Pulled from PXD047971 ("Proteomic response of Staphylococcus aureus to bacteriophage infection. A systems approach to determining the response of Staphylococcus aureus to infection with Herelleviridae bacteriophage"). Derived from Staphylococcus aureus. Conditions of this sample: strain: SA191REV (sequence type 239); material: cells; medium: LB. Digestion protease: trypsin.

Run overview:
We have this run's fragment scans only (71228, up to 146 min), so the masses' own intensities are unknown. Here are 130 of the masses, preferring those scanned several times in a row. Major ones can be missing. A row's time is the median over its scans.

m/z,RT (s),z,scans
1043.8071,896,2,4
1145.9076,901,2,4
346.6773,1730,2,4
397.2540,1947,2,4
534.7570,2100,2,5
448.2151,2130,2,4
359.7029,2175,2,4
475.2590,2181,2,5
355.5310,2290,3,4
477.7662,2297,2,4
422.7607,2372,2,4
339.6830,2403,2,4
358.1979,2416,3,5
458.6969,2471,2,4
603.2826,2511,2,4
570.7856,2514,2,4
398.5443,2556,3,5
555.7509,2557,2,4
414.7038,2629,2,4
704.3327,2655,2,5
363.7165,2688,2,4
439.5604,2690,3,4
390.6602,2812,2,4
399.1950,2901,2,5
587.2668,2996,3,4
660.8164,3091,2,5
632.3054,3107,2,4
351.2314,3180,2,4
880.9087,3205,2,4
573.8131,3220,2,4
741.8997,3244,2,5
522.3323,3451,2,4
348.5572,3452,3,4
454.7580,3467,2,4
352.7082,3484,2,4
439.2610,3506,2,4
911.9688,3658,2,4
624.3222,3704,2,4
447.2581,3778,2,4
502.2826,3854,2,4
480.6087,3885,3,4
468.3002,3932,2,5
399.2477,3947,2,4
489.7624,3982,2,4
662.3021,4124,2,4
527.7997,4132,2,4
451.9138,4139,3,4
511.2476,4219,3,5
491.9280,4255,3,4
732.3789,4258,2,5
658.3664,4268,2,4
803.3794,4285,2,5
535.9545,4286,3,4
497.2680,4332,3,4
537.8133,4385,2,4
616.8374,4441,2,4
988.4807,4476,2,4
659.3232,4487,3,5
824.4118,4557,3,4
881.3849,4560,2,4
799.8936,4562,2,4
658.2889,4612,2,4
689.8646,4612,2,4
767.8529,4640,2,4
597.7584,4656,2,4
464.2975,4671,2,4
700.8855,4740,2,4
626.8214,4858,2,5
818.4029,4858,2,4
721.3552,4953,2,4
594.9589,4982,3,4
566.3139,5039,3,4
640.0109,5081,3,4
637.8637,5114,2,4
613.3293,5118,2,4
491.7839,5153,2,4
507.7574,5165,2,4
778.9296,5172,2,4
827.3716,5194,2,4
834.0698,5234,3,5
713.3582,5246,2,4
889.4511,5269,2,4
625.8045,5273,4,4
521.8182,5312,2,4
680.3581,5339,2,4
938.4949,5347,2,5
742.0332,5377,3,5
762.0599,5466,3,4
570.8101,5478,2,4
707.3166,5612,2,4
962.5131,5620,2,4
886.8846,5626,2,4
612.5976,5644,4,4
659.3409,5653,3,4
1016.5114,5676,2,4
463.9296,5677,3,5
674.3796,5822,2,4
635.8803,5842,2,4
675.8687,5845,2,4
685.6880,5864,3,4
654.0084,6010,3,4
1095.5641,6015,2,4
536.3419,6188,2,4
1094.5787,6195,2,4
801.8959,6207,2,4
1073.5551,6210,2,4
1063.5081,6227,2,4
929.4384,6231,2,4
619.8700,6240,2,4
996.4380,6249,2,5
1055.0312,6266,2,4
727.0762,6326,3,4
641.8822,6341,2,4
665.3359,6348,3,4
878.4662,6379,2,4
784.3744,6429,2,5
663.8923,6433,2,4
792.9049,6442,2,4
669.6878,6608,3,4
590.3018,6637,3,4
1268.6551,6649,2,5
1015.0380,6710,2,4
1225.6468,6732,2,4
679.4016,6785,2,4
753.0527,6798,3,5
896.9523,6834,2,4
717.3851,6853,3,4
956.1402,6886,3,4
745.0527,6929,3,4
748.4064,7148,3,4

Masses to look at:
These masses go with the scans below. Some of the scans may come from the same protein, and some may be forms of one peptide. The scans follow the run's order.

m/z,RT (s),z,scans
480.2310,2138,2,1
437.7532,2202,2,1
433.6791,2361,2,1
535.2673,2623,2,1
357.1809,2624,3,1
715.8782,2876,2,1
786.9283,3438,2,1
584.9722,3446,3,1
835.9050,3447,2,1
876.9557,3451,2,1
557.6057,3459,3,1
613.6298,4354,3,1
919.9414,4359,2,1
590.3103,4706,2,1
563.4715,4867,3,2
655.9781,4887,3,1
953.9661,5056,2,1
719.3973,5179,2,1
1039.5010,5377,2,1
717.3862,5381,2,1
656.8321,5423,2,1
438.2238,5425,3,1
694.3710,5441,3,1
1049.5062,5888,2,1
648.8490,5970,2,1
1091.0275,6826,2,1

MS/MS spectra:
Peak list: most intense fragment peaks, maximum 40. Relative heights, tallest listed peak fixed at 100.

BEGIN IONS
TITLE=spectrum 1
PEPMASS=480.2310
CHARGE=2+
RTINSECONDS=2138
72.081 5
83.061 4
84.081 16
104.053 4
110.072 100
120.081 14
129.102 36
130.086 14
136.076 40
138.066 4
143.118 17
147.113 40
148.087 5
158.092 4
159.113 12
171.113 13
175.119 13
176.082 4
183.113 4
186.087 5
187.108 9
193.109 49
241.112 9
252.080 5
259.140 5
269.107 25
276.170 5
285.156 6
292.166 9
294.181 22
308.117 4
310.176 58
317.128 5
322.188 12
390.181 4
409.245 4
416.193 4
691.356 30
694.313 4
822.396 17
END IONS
Peak annotations: 175.12 y1, 276.17 y2, 691.36 y6, 822.40 y7, 269.11 b2, 158.09 y1-NH3, 259.14 y2-NH3, 390.18 y3-NH3, 308.12 b3-H2O, 241.11 a2, 285.16 internal GQV, 317.13 internal MGQ, 416.19 internal MGQV, 72.08 V immonium, 104.05 M immonium, 110.07 H immonium
Ranked matches: {"HMGQVMTR": "confident"}

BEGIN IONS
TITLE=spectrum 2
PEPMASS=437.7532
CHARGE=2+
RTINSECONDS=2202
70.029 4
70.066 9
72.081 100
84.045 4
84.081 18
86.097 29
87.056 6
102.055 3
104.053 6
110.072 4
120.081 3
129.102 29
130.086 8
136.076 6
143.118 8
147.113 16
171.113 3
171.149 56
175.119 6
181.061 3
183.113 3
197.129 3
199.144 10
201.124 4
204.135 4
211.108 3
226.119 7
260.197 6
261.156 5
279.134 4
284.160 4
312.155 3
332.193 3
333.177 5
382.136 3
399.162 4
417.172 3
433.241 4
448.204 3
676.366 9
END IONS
Peak annotations: 147.11 y1, 260.20 y2, 676.37 y7, 199.14 b2, 129.10 y1-H2O, 130.09 y1-NH3, 201.12 y4-NH3++, 171.15 a2, 72.08 V immonium, 84.08 K-NH3 immonium, 86.10 L/I immonium, 87.06 N immonium
Ranked matches: {"VVGSNSALK": "fairly confident"}

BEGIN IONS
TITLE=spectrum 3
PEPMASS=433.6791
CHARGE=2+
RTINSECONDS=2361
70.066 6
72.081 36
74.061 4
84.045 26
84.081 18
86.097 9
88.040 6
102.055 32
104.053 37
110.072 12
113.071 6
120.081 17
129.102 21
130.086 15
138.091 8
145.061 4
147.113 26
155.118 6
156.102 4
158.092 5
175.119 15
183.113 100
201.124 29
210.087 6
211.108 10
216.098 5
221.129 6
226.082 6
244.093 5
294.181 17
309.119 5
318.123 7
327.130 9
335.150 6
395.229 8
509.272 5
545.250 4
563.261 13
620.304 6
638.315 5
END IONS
Peak annotations: 175.12 y1, 335.15 y2, 563.26 y4, 158.09 y1-NH3, 318.12 y2-NH3, 545.25 y4-H2O, 88.04 a1, 145.06 a2, 72.08 V immonium, 84.05 E-H2O immonium, 102.06 E immonium, 104.05 M immonium
Ranked matches: {"DGMEVC(cam)R": "fairly confident"}

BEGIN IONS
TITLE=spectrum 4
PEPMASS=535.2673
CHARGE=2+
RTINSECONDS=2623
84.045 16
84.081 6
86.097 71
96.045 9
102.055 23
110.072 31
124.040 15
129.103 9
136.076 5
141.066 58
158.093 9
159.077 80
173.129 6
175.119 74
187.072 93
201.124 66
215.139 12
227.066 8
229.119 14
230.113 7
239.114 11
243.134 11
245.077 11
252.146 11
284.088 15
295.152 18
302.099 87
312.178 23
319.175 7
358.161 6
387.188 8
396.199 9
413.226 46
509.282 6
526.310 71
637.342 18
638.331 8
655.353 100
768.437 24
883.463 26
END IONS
Peak annotations: 175.12 y1, 312.18 y2, 413.23 y3, 526.31 y4, 655.35 y5, 768.44 y6, 883.46 y7, 187.07 b2, 302.10 b3, 158.09 y1-NH3, 295.15 y2-NH3, 396.20 y3-NH3, 509.28 y4-NH3, 637.34 y5-H2O, 638.33 y5-NH3, 319.18 y5-H2O++, 284.09 b3-H2O, 159.08 a2, 201.12 internal DI-CO, 215.14 internal LT, 227.07 internal ED-H2O, 229.12 internal DI, 239.11 internal TH, 243.13 internal IE, 245.08 internal ED, 358.16 internal EDI, 84.05 E-H2O immonium, 86.10 L/I immonium, 102.06 E immonium, 110.07 H immonium
Ranked matches: {"GEDIELTHR": "confident"}

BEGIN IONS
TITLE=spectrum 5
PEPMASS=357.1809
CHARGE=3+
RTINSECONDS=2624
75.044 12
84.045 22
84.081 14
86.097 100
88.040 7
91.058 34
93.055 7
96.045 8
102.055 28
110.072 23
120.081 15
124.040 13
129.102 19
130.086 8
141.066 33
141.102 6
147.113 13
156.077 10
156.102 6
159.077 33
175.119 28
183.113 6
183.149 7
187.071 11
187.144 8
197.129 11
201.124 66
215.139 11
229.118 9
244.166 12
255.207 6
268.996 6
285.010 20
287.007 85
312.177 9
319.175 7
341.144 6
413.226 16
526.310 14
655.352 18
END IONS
The same neutral mass as scan 4, in a different charge state and at about the same time. The peaks in common include that scan's b2, y1, y2, y3, y4 and y5.
Peak annotations: 175.12 y1, 312.18 y2, 413.23 y3, 526.31 y4, 655.35 y5, 187.07 b2, 319.18 y5-H2O++, 159.08 a2, 84.05 E-H2O immonium, 86.10 L/I immonium, 88.04 D immonium, 102.06 E immonium, 110.07 H immonium
Ranked matches: {"GEDIELTHR": "confident"}

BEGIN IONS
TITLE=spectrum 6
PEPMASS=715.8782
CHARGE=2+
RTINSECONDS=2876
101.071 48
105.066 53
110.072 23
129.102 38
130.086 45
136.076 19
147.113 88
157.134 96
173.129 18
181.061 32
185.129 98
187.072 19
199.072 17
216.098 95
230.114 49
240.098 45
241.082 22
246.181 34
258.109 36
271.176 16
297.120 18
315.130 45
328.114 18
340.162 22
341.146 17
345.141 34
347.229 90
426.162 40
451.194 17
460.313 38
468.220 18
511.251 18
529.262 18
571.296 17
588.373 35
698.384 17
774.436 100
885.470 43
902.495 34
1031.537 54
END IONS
Peak annotations: 147.11 y1, 246.18 y2, 347.23 y3, 460.31 y4, 588.37 y5, 774.44 y7, 902.50 y8, 1031.54 y9, 185.13 b2, 529.26 b5, 129.10 y1-H2O, 130.09 y1-NH3, 885.47 y8-NH3, 571.30 y10-H2O++, 511.25 b5-H2O, 157.13 a2, 187.07 internal GE, 216.10 internal SQ, 230.11 internal QE-CO, 240.10 internal QE-H2O, 258.11 internal QE, 297.12 internal EQG-H2O, 315.13 internal EQG, 345.14 internal SQE, 101.07 Q immonium
Ranked matches: {"LASQEQGEQITVK": "confident"}

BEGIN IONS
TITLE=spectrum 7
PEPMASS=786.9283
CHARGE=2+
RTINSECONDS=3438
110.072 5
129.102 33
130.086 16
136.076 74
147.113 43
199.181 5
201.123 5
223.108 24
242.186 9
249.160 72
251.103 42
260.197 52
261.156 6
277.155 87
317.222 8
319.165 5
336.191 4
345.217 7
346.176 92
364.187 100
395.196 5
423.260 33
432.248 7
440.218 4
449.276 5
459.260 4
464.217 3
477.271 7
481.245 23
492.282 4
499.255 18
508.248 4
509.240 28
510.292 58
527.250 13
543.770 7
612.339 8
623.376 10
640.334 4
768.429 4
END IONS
Peak annotations: 147.11 y1, 261.16 y2, 508.25 b9++, 543.77 b10++, 129.10 y1-H2O, 130.09 y1-NH3, 510.29 y9-H2O++, 499.26 b9-H2O++, 199.18 a2, 110.07 H immonium
Ranked matches: {"LIGHDIDHNALLNK": "fairly confident"}

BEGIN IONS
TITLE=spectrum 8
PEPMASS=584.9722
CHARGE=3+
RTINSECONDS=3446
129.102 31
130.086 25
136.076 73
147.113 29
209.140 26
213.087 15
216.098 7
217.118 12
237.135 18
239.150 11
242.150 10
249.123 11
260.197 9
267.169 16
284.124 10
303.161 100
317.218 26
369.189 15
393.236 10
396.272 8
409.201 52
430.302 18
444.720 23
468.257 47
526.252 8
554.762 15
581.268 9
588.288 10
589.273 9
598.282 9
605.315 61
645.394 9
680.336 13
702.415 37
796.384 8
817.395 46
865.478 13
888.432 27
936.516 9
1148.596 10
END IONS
Peak annotations: 147.11 y1, 260.20 y2, 317.22 y3, 430.30 y4, 645.39 y6, 702.42 y7, 865.48 y8, 936.52 y9, 1148.60 y11, 237.14 b2, 393.24 b3, 605.32 b5, 303.16 b5++, 817.40 b7, 409.20 b7++, 888.43 b8, 444.72 b8++, 526.25 b9++, 554.76 b10++, 598.28 b11++, 129.10 y1-H2O, 130.09 y1-NH3, 588.29 b5-NH3, 589.27 b11-H2O++, 209.14 a2, 213.09 internal PD, 216.10 internal SQ, 242.15 internal QL, 284.12 internal PDA, 369.19 internal RPD, 468.26 internal VRPD, 136.08 Y immonium
Ranked matches: {"HVRPDPDAYGSQLGLK": "confident"}

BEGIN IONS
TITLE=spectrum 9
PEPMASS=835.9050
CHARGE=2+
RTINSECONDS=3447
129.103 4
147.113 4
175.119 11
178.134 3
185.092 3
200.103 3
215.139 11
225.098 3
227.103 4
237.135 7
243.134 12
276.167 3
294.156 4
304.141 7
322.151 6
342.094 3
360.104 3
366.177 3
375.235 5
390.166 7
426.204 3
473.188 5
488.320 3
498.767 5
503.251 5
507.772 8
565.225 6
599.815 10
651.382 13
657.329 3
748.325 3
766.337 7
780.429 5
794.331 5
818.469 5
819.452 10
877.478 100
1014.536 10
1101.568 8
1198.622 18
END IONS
Peak annotations: 175.12 y1, 276.17 y2, 375.24 y3, 488.32 y4, 651.38 y5, 780.43 y6, 877.48 y7, 1014.54 y8, 507.77 y8++, 1101.57 y9, 1198.62 y10, 599.82 y10++, 657.33 y11++, 243.13 b2, 473.19 b4, 794.33 b7, 498.77 y8-H2O++, 215.14 a2, 766.34 a7, 185.09 internal PS, 225.10 internal SH, 227.10 internal PE, 304.14 internal PSH-H2O, 322.15 internal PSH, 342.09 internal EDD-H2O, 360.10 internal EDD, 390.17 internal PEY, 503.25 internal PEYI
Ranked matches: {"IEDDPSHPEYIVTR": "confident"}

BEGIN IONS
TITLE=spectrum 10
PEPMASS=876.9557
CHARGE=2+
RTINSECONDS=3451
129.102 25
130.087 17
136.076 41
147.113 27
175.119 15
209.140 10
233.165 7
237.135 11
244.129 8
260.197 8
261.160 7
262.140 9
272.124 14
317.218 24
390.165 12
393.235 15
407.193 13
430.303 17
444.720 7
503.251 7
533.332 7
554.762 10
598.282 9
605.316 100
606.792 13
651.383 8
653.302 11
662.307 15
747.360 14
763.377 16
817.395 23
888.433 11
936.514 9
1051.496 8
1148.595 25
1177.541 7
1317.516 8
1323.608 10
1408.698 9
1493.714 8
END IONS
The same neutral mass as scan 8, in a different charge state and at about the same time. Recurring here: scan 8's b10++, b11++, y1, y2, y3, y4, y9 and y11.
Peak annotations: 147.11 y1, 260.20 y2, 317.22 y3, 430.30 y4, 936.51 y9, 1148.60 y11, 237.14 b2, 393.24 b3, 605.32 b5, 817.40 b7, 888.43 b8, 444.72 b8++, 1051.50 b9, 554.76 b10++, 598.28 b11++, 1323.61 b12, 662.31 b12++, 1493.71 b14, 747.36 b14++, 129.10 y1-H2O, 130.09 y1-NH3, 1177.54 b11-H2O, 653.30 b12-H2O++, 209.14 a2, 136.08 Y immonium
Ranked matches: {"HVRPDPDAYGSQLGLK": "confident"}

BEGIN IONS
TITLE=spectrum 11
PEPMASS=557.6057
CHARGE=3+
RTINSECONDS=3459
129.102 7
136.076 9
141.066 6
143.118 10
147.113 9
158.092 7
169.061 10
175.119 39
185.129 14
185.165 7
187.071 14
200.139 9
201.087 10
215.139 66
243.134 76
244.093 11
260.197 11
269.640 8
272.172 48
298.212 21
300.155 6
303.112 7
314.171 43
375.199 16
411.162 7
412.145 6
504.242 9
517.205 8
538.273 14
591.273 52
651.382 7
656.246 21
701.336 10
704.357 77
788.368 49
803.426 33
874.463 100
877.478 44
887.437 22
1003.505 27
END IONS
The same neutral mass as scan 9, at another charge and at about the same time. The peaks in common include that scan's b2, y1, y5 and y7.
Peak annotations: 175.12 y1, 651.38 y5, 877.48 y7, 243.13 b2, 158.09 y1-NH3, 215.14 a2, 136.08 Y immonium
Ranked matches: {"IEDDPSHPEYIVTR": "fairly confident"}

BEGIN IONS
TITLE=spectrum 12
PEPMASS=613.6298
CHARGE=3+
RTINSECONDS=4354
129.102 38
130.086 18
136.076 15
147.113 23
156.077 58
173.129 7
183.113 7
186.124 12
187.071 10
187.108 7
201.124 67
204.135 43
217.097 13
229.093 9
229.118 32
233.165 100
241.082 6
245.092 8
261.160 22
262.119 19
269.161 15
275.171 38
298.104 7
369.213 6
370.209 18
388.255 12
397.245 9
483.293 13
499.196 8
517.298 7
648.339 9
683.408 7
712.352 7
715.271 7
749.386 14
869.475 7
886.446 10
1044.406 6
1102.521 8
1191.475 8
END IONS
Peak annotations: 147.11 y1, 204.14 y2, 275.17 y3, 388.26 y4, 517.30 y5, 648.34 y6, 749.39 y7, 886.45 y8, 1102.52 y10, 261.16 b2, 129.10 y1-H2O, 130.09 y1-NH3, 186.12 y2-H2O, 187.11 y2-NH3, 233.17 a2, 229.09 internal NN, 262.12 internal FN, 499.20 internal EHTM
Ranked matches: {"FLFNNTSEHTMEIAGK": "confident"}

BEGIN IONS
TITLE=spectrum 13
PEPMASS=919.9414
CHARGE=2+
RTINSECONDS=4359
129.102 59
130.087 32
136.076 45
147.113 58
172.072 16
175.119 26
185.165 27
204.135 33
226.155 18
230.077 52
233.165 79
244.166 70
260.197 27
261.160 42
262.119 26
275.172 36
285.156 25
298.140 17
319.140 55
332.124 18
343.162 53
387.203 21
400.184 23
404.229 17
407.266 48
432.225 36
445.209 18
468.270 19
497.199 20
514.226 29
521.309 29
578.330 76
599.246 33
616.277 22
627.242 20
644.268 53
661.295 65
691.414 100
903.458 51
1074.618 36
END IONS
Same neutral mass as scan 12, at another charge and at about the same time. Recurring here: scan 12's b2, y1, y2 and y3.
Peak annotations: 147.11 y1, 204.14 y2, 275.17 y3, 261.16 b2, 129.10 y1-H2O, 130.09 y1-NH3, 233.17 a2
Ranked matches: {"FLFNNTSEHTMEIAGK": "fairly confident"}

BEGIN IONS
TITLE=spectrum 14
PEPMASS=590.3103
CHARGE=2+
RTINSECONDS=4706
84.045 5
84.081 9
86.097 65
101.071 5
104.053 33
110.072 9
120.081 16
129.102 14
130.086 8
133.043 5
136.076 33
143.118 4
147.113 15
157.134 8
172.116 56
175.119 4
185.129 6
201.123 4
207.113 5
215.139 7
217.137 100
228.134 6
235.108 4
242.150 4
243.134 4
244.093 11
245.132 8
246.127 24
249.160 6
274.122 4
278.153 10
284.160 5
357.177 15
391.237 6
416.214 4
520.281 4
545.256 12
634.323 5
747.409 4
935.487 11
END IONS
Peak annotations: 147.11 y1, 278.15 y2, 391.24 y3, 520.28 y4, 634.32 y5, 747.41 y6, 935.49 y8, 245.13 b2, 129.10 y1-H2O, 130.09 y1-NH3, 416.21 y7-NH3++, 217.14 a2, 201.12 internal IS, 215.14 internal TL, 228.13 internal LN, 243.13 internal EI, 244.09 internal NE, 357.18 internal LNE, 84.05 E-H2O immonium, 84.08 K-NH3 immonium, 86.10 L/I immonium, 104.05 M immonium
Ranked matches: {"MISTLNEIMK": "confident"}

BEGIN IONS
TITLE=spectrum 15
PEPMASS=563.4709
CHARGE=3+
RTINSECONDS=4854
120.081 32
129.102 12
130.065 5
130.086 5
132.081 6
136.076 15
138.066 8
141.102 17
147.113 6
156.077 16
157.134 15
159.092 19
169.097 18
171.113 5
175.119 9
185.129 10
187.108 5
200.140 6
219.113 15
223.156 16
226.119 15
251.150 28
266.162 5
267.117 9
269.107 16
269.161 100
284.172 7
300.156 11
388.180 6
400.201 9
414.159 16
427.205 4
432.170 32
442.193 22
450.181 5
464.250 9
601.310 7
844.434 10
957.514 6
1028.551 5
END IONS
Peak annotations: none
Ranked matches: none found

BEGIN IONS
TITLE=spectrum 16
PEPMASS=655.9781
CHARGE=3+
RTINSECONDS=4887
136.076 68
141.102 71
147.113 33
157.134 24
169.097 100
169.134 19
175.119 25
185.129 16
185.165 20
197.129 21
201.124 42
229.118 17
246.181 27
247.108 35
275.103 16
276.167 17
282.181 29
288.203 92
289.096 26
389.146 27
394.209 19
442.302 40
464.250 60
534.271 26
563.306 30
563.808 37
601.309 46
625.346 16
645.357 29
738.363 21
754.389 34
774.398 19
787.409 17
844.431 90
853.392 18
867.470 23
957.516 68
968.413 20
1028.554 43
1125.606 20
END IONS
Peak annotations: 147.11 y1, 246.18 y2, 534.27 y4, 738.36 y6, 853.39 y7, 968.41 y8, 625.35 b5, 754.39 b6, 867.47 b7, 185.17 a2
Ranked matches: {"VLQHFELMDDGFC(cam)QVK": "confident"}

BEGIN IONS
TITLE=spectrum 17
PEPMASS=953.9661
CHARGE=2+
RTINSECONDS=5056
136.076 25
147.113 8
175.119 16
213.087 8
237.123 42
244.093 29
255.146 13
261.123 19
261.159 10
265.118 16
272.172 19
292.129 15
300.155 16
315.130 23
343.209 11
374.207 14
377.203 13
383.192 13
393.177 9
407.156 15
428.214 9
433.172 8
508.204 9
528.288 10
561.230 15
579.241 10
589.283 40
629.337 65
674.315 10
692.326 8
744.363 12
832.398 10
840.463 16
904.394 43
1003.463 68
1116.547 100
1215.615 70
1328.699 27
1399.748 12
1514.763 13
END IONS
Peak annotations: 175.12 y1, 272.17 y2, 343.21 y3, 528.29 y5, 629.34 y6, 744.36 y7, 904.39 y8, 1003.46 y9, 1116.55 y10, 1215.62 y11, 1328.70 y12, 1399.75 y13, 1514.76 y14, 265.12 b2, 393.18 b3, 508.20 b4, 579.24 b5, 692.33 b6, 255.15 y2-NH3, 561.23 b5-H2O, 674.32 b6-H2O, 237.12 a2, 244.09 internal QD, 292.13 internal YQ, 300.16 internal DAL, 315.13 internal QDA, 407.16 internal YQD, 428.21 internal QDAL, 136.08 Y immonium
Ranked matches: {"TYQDALVIVC(cam)DTANAPR": "confident"}

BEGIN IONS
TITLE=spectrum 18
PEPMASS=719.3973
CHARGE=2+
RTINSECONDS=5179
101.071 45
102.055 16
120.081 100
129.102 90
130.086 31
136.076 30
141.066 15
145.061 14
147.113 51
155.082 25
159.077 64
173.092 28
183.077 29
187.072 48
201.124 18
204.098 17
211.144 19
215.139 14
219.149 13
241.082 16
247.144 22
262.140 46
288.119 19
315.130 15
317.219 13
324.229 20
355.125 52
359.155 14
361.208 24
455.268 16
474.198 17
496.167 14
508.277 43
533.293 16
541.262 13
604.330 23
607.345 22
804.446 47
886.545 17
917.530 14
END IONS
Peak annotations: 147.11 y1, 886.55 y8, 129.10 y1-H2O, 130.09 y1-NH3, 201.12 y2-NH3, 102.06 E immonium, 136.08 Y immonium
Ranked matches: {"KYEMPIIMLTAK": "tentative"}

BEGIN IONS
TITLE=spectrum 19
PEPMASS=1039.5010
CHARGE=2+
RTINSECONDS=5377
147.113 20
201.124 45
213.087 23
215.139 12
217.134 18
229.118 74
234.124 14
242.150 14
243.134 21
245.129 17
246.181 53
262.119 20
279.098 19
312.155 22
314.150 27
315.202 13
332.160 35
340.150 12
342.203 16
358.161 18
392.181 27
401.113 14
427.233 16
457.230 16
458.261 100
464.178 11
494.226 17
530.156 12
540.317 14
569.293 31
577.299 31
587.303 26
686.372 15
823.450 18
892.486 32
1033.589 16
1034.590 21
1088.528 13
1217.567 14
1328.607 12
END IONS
Peak annotations: 147.11 y1, 246.18 y2, 458.26 y4, 587.30 y5, 686.37 y6, 1088.53 y9, 1217.57 y10, 229.12 b2, 342.20 b3, 457.23 b4, 569.29 y5-H2O, 1328.61 y11-NH3, 201.12 a2, 213.09 internal PD, 215.14 internal EL-CO, 242.15 internal LQ, 243.13 internal EL, 279.10 internal DY, 312.16 internal PDV, 340.15 internal ELD-H2O, 358.16 internal ELD, 392.18 internal LDY
Ranked matches: {"VELDYLQEC(cam)ELVEPDVK": "confident"}

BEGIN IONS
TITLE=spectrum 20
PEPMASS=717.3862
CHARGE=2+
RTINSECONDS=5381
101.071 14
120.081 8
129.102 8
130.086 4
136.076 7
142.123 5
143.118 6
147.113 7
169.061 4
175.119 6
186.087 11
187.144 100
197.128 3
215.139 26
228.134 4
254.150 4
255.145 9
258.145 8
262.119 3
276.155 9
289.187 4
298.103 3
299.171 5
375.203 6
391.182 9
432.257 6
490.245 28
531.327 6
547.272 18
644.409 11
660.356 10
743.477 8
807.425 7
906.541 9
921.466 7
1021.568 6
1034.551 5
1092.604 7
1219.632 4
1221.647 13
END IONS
Peak annotations: 147.11 y1, 276.16 y2, 391.18 y3, 547.27 y5, 660.36 y6, 807.43 y7, 921.47 y8, 1034.55 y9, 1219.63 y11, 215.14 b2, 129.10 y1-H2O, 130.09 y1-NH3, 258.15 y2-H2O, 197.13 b2-H2O, 254.15 b3-H2O, 187.14 a2, 186.09 internal GQ, 228.13 internal LN, 262.12 internal NF, 299.17 internal LGQ, 375.20 internal LNF, 101.07 Q immonium, 120.08 F immonium
Ranked matches: {"TLGQLNFLGVDEK": "confident"}

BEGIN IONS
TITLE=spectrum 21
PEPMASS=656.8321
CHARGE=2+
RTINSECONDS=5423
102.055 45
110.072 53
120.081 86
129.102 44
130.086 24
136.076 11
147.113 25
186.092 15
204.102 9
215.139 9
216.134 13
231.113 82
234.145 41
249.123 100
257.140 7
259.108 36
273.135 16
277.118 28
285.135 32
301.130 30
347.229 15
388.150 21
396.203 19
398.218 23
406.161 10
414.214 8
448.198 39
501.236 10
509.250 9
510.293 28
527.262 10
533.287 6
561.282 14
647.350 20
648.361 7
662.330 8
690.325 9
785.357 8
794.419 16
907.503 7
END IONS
Peak annotations: 147.11 y1, 234.15 y2, 347.23 y3, 510.29 y4, 647.35 y5, 794.42 y6, 907.50 y7, 277.12 b2, 406.16 b3, 129.10 y1-H2O, 130.09 y1-NH3, 216.13 y2-H2O, 259.11 b2-H2O, 388.15 b3-H2O, 501.24 b4-H2O, 785.36 b6-H2O, 102.06 a1, 249.12 a2, 257.14 internal FH-CO, 273.14 internal HY-CO, 285.14 internal FH, 301.13 internal HY, 398.22 internal LFH, 414.21 internal HYL, 448.20 internal FHY, 527.26 internal ELFH, 561.28 internal LFHY, 110.07 H immonium, 120.08 F immonium, 136.08 Y immonium
Ranked matches: {"EFELFHYLSK": "confident"}

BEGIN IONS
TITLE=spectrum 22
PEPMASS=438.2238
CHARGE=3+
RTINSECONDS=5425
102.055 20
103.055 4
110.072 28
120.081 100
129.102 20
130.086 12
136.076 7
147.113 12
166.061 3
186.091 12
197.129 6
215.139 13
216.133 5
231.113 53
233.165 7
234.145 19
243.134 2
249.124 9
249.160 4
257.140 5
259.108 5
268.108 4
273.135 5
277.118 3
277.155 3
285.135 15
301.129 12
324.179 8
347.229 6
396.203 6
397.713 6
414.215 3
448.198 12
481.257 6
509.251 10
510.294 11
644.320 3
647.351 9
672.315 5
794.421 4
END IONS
Same neutral mass as scan 21, in a different charge state and at about the same time. The peaks in common include that scan's b2, y1, y2, y3, y4, y5 and y6.
Peak annotations: 147.11 y1, 234.15 y2, 347.23 y3, 510.29 y4, 647.35 y5, 324.18 y5++, 794.42 y6, 397.71 y6++, 277.12 b2, 129.10 y1-H2O, 130.09 y1-NH3, 216.13 y2-H2O, 259.11 b2-H2O, 102.06 a1, 249.12 a2, 215.14 internal EL-CO, 243.13 internal EL, 249.16 internal YL-CO, 257.14 internal FH-CO, 273.14 internal HY-CO, 277.16 internal YL, 285.14 internal FH, 301.13 internal HY, 414.22 internal HYL, 448.20 internal FHY, 110.07 H immonium, 120.08 F immonium, 136.08 Y immonium
Ranked matches: {"EFELFHYLSK": "confident"}

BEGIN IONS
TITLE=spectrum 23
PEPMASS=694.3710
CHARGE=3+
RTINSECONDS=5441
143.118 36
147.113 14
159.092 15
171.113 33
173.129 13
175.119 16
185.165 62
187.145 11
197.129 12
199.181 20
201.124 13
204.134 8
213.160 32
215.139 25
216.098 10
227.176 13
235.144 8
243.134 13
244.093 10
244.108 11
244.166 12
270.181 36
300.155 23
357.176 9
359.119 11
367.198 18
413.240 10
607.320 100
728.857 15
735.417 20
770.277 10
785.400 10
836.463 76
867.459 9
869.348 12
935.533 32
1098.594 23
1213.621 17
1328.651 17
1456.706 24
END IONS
Peak annotations: 175.12 y1, 607.32 y5, 735.42 y6, 836.46 y7, 935.53 y8, 1098.59 y9, 1213.62 y10, 1328.65 y11, 1456.71 y13, 728.86 y13++, 785.40 y14++, 213.16 b2, 270.18 b3, 185.17 a2, 143.12 internal LG-CO, 171.11 internal LG, 173.13 internal VT-CO, 201.12 internal VT, 215.14 internal LE-CO, 243.13 internal LE, 244.09 internal GAD, 300.16 internal GLE, 357.18 internal LGAD, 359.12 internal GADD, 413.24 internal LGLE
Ranked matches: {"VLGLELGADDYVTKPFSTR": "confident"}

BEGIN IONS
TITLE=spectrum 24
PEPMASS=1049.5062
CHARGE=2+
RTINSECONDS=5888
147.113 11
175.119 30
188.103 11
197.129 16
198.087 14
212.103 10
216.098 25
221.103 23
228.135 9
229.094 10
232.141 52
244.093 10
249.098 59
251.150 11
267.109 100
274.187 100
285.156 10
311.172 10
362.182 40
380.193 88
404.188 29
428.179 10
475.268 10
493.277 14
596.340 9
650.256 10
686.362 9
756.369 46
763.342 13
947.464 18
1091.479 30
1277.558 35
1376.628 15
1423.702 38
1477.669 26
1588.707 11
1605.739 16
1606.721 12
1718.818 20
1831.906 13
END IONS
Peak annotations: 175.12 y1, 274.19 y2, 756.37 y6, 1091.48 y9, 1277.56 y10, 1376.63 y11, 1477.67 y12, 1605.74 y13, 1718.82 y14, 1831.91 y15, 267.11 b2, 380.19 b3, 493.28 b4, 1588.71 y13-NH3, 249.10 b2-H2O, 362.18 b3-H2O, 475.27 b4-H2O, 251.15 internal HL
Ranked matches: {"EHLLQTVWGYDYFGDVR": "confident"}

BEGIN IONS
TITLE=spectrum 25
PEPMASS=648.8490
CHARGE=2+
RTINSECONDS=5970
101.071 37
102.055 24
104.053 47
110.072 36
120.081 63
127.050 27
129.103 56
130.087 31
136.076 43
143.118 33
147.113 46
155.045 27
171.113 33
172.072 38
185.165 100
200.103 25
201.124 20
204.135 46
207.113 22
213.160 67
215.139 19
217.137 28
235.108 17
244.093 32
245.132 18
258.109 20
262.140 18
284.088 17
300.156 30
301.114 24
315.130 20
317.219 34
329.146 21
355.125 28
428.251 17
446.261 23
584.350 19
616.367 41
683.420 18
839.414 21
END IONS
Peak annotations: none
Ranked matches: unknown

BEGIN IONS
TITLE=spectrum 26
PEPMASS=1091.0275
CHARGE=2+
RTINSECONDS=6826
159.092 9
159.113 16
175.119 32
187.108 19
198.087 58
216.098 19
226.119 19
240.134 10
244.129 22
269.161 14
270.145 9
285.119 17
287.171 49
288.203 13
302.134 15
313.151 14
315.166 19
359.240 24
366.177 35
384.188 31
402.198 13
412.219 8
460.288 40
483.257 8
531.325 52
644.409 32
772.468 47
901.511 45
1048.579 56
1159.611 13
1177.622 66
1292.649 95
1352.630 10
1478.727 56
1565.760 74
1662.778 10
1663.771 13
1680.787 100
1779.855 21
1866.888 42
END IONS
Peak annotations: 175.12 y1, 288.20 y2, 359.24 y3, 460.29 y4, 531.33 y5, 644.41 y6, 772.47 y7, 901.51 y8, 1048.58 y9, 1177.62 y10, 1292.65 y11, 1478.73 y12, 1565.76 y13, 1680.79 y14, 1779.86 y15, 1866.89 y16, 216.10 b3, 315.17 b4, 402.20 b5, 1159.61 y10-H2O, 1662.78 y14-H2O, 1663.77 y14-NH3, 198.09 b3-H2O, 384.19 b5-H2O, 483.26 b6-H2O, 287.17 a4, 159.11 internal VS-CO, 187.11 internal VS, 226.12 internal SGV-H2O, 244.13 internal SGV, 302.13 internal SVD, 159.09 W immonium
Ranked matches: {"ASGVSVDSWDEFEQLATALR": "confident"}

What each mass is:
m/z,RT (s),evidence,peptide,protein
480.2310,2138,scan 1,HMGQVMTR,walR
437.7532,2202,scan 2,VVGSNSALK,Transposon-related protein (A0A8S1I454)
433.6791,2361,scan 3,DGMEVC(cam)R,walR
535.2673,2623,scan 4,GEDIELTHR,walR
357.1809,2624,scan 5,GEDIELTHR,walR
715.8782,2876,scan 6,LASQEQGEQITVK,Transposon-related protein (A0A8S1I454)
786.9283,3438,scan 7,LIGHDIDHNALLNK,Oligoribonuclease (A0A2C9TZ65)
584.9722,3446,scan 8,HVRPDPDAYGSQLGLK,Oligoribonuclease (A0A2C9TZ65)
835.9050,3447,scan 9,IEDDPSHPEYIVTR,walR
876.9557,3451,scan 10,HVRPDPDAYGSQLGLK,Oligoribonuclease (A0A2C9TZ65)
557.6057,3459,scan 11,IEDDPSHPEYIVTR,walR
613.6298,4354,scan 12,FLFNNTSEHTMEIAGK,Oligoribonuclease (A0A2C9TZ65)
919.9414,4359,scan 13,FLFNNTSEHTMEIAGK,Oligoribonuclease (A0A2C9TZ65)
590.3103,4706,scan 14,MISTLNEIMK,Oligoribonuclease (A0A2C9TZ65)
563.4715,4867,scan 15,no label,-
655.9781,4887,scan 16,VLQHFELMDDGFC(cam)QVK,Oligoribonuclease (A0A2C9TZ65)
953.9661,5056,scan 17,TYQDALVIVC(cam)DTANAPR,Oligoribonuclease (A0A2C9TZ65)
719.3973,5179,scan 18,KYEMPIIMLTAK (uncertain),"walR, if the peptide is right"
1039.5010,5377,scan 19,VELDYLQEC(cam)ELVEPDVK,Transposon-related protein (A0A8S1I454)
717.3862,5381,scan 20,TLGQLNFLGVDEK,Transposon-related protein (A0A8S1I454)
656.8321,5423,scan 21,EFELFHYLSK,walR
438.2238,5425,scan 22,EFELFHYLSK,walR
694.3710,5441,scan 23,VLGLELGADDYVTKPFSTR,walR
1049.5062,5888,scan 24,EHLLQTVWGYDYFGDVR,walR
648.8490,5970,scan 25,no label,-
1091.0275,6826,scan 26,ASGVSVDSWDEFEQLATALR,Oligoribonuclease (A0A2C9TZ65)

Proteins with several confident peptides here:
- Scans 1, 3, 4, 5, 9, 11, 21, 22, 23 and 24: 7 peptides of Transcriptional regulatory protein WalR (walR, Q9RDT5). These scans cover residues 60-66, 89-107, 153-196 and 209-222 of its 233 residues. Scan 18 may belong here too.
- Scans 2, 6, 19 and 20: 4 peptides of Transposon-related protein (NCTC13131_00105, A0A8S1I454). These scans cover residues 10-22, 40-52, 57-73 and 96-104 of its 106 residues.
- Scans 7, 8, 10, 12, 13, 14, 16, 17 and 26: 7 peptides of Oligoribonuclease (EP54_00760, A0A2C9TZ65). These scans cover residues 1-10, 23-38, 73-89, 162-191, 206-221 and 290-309 of its 313 residues.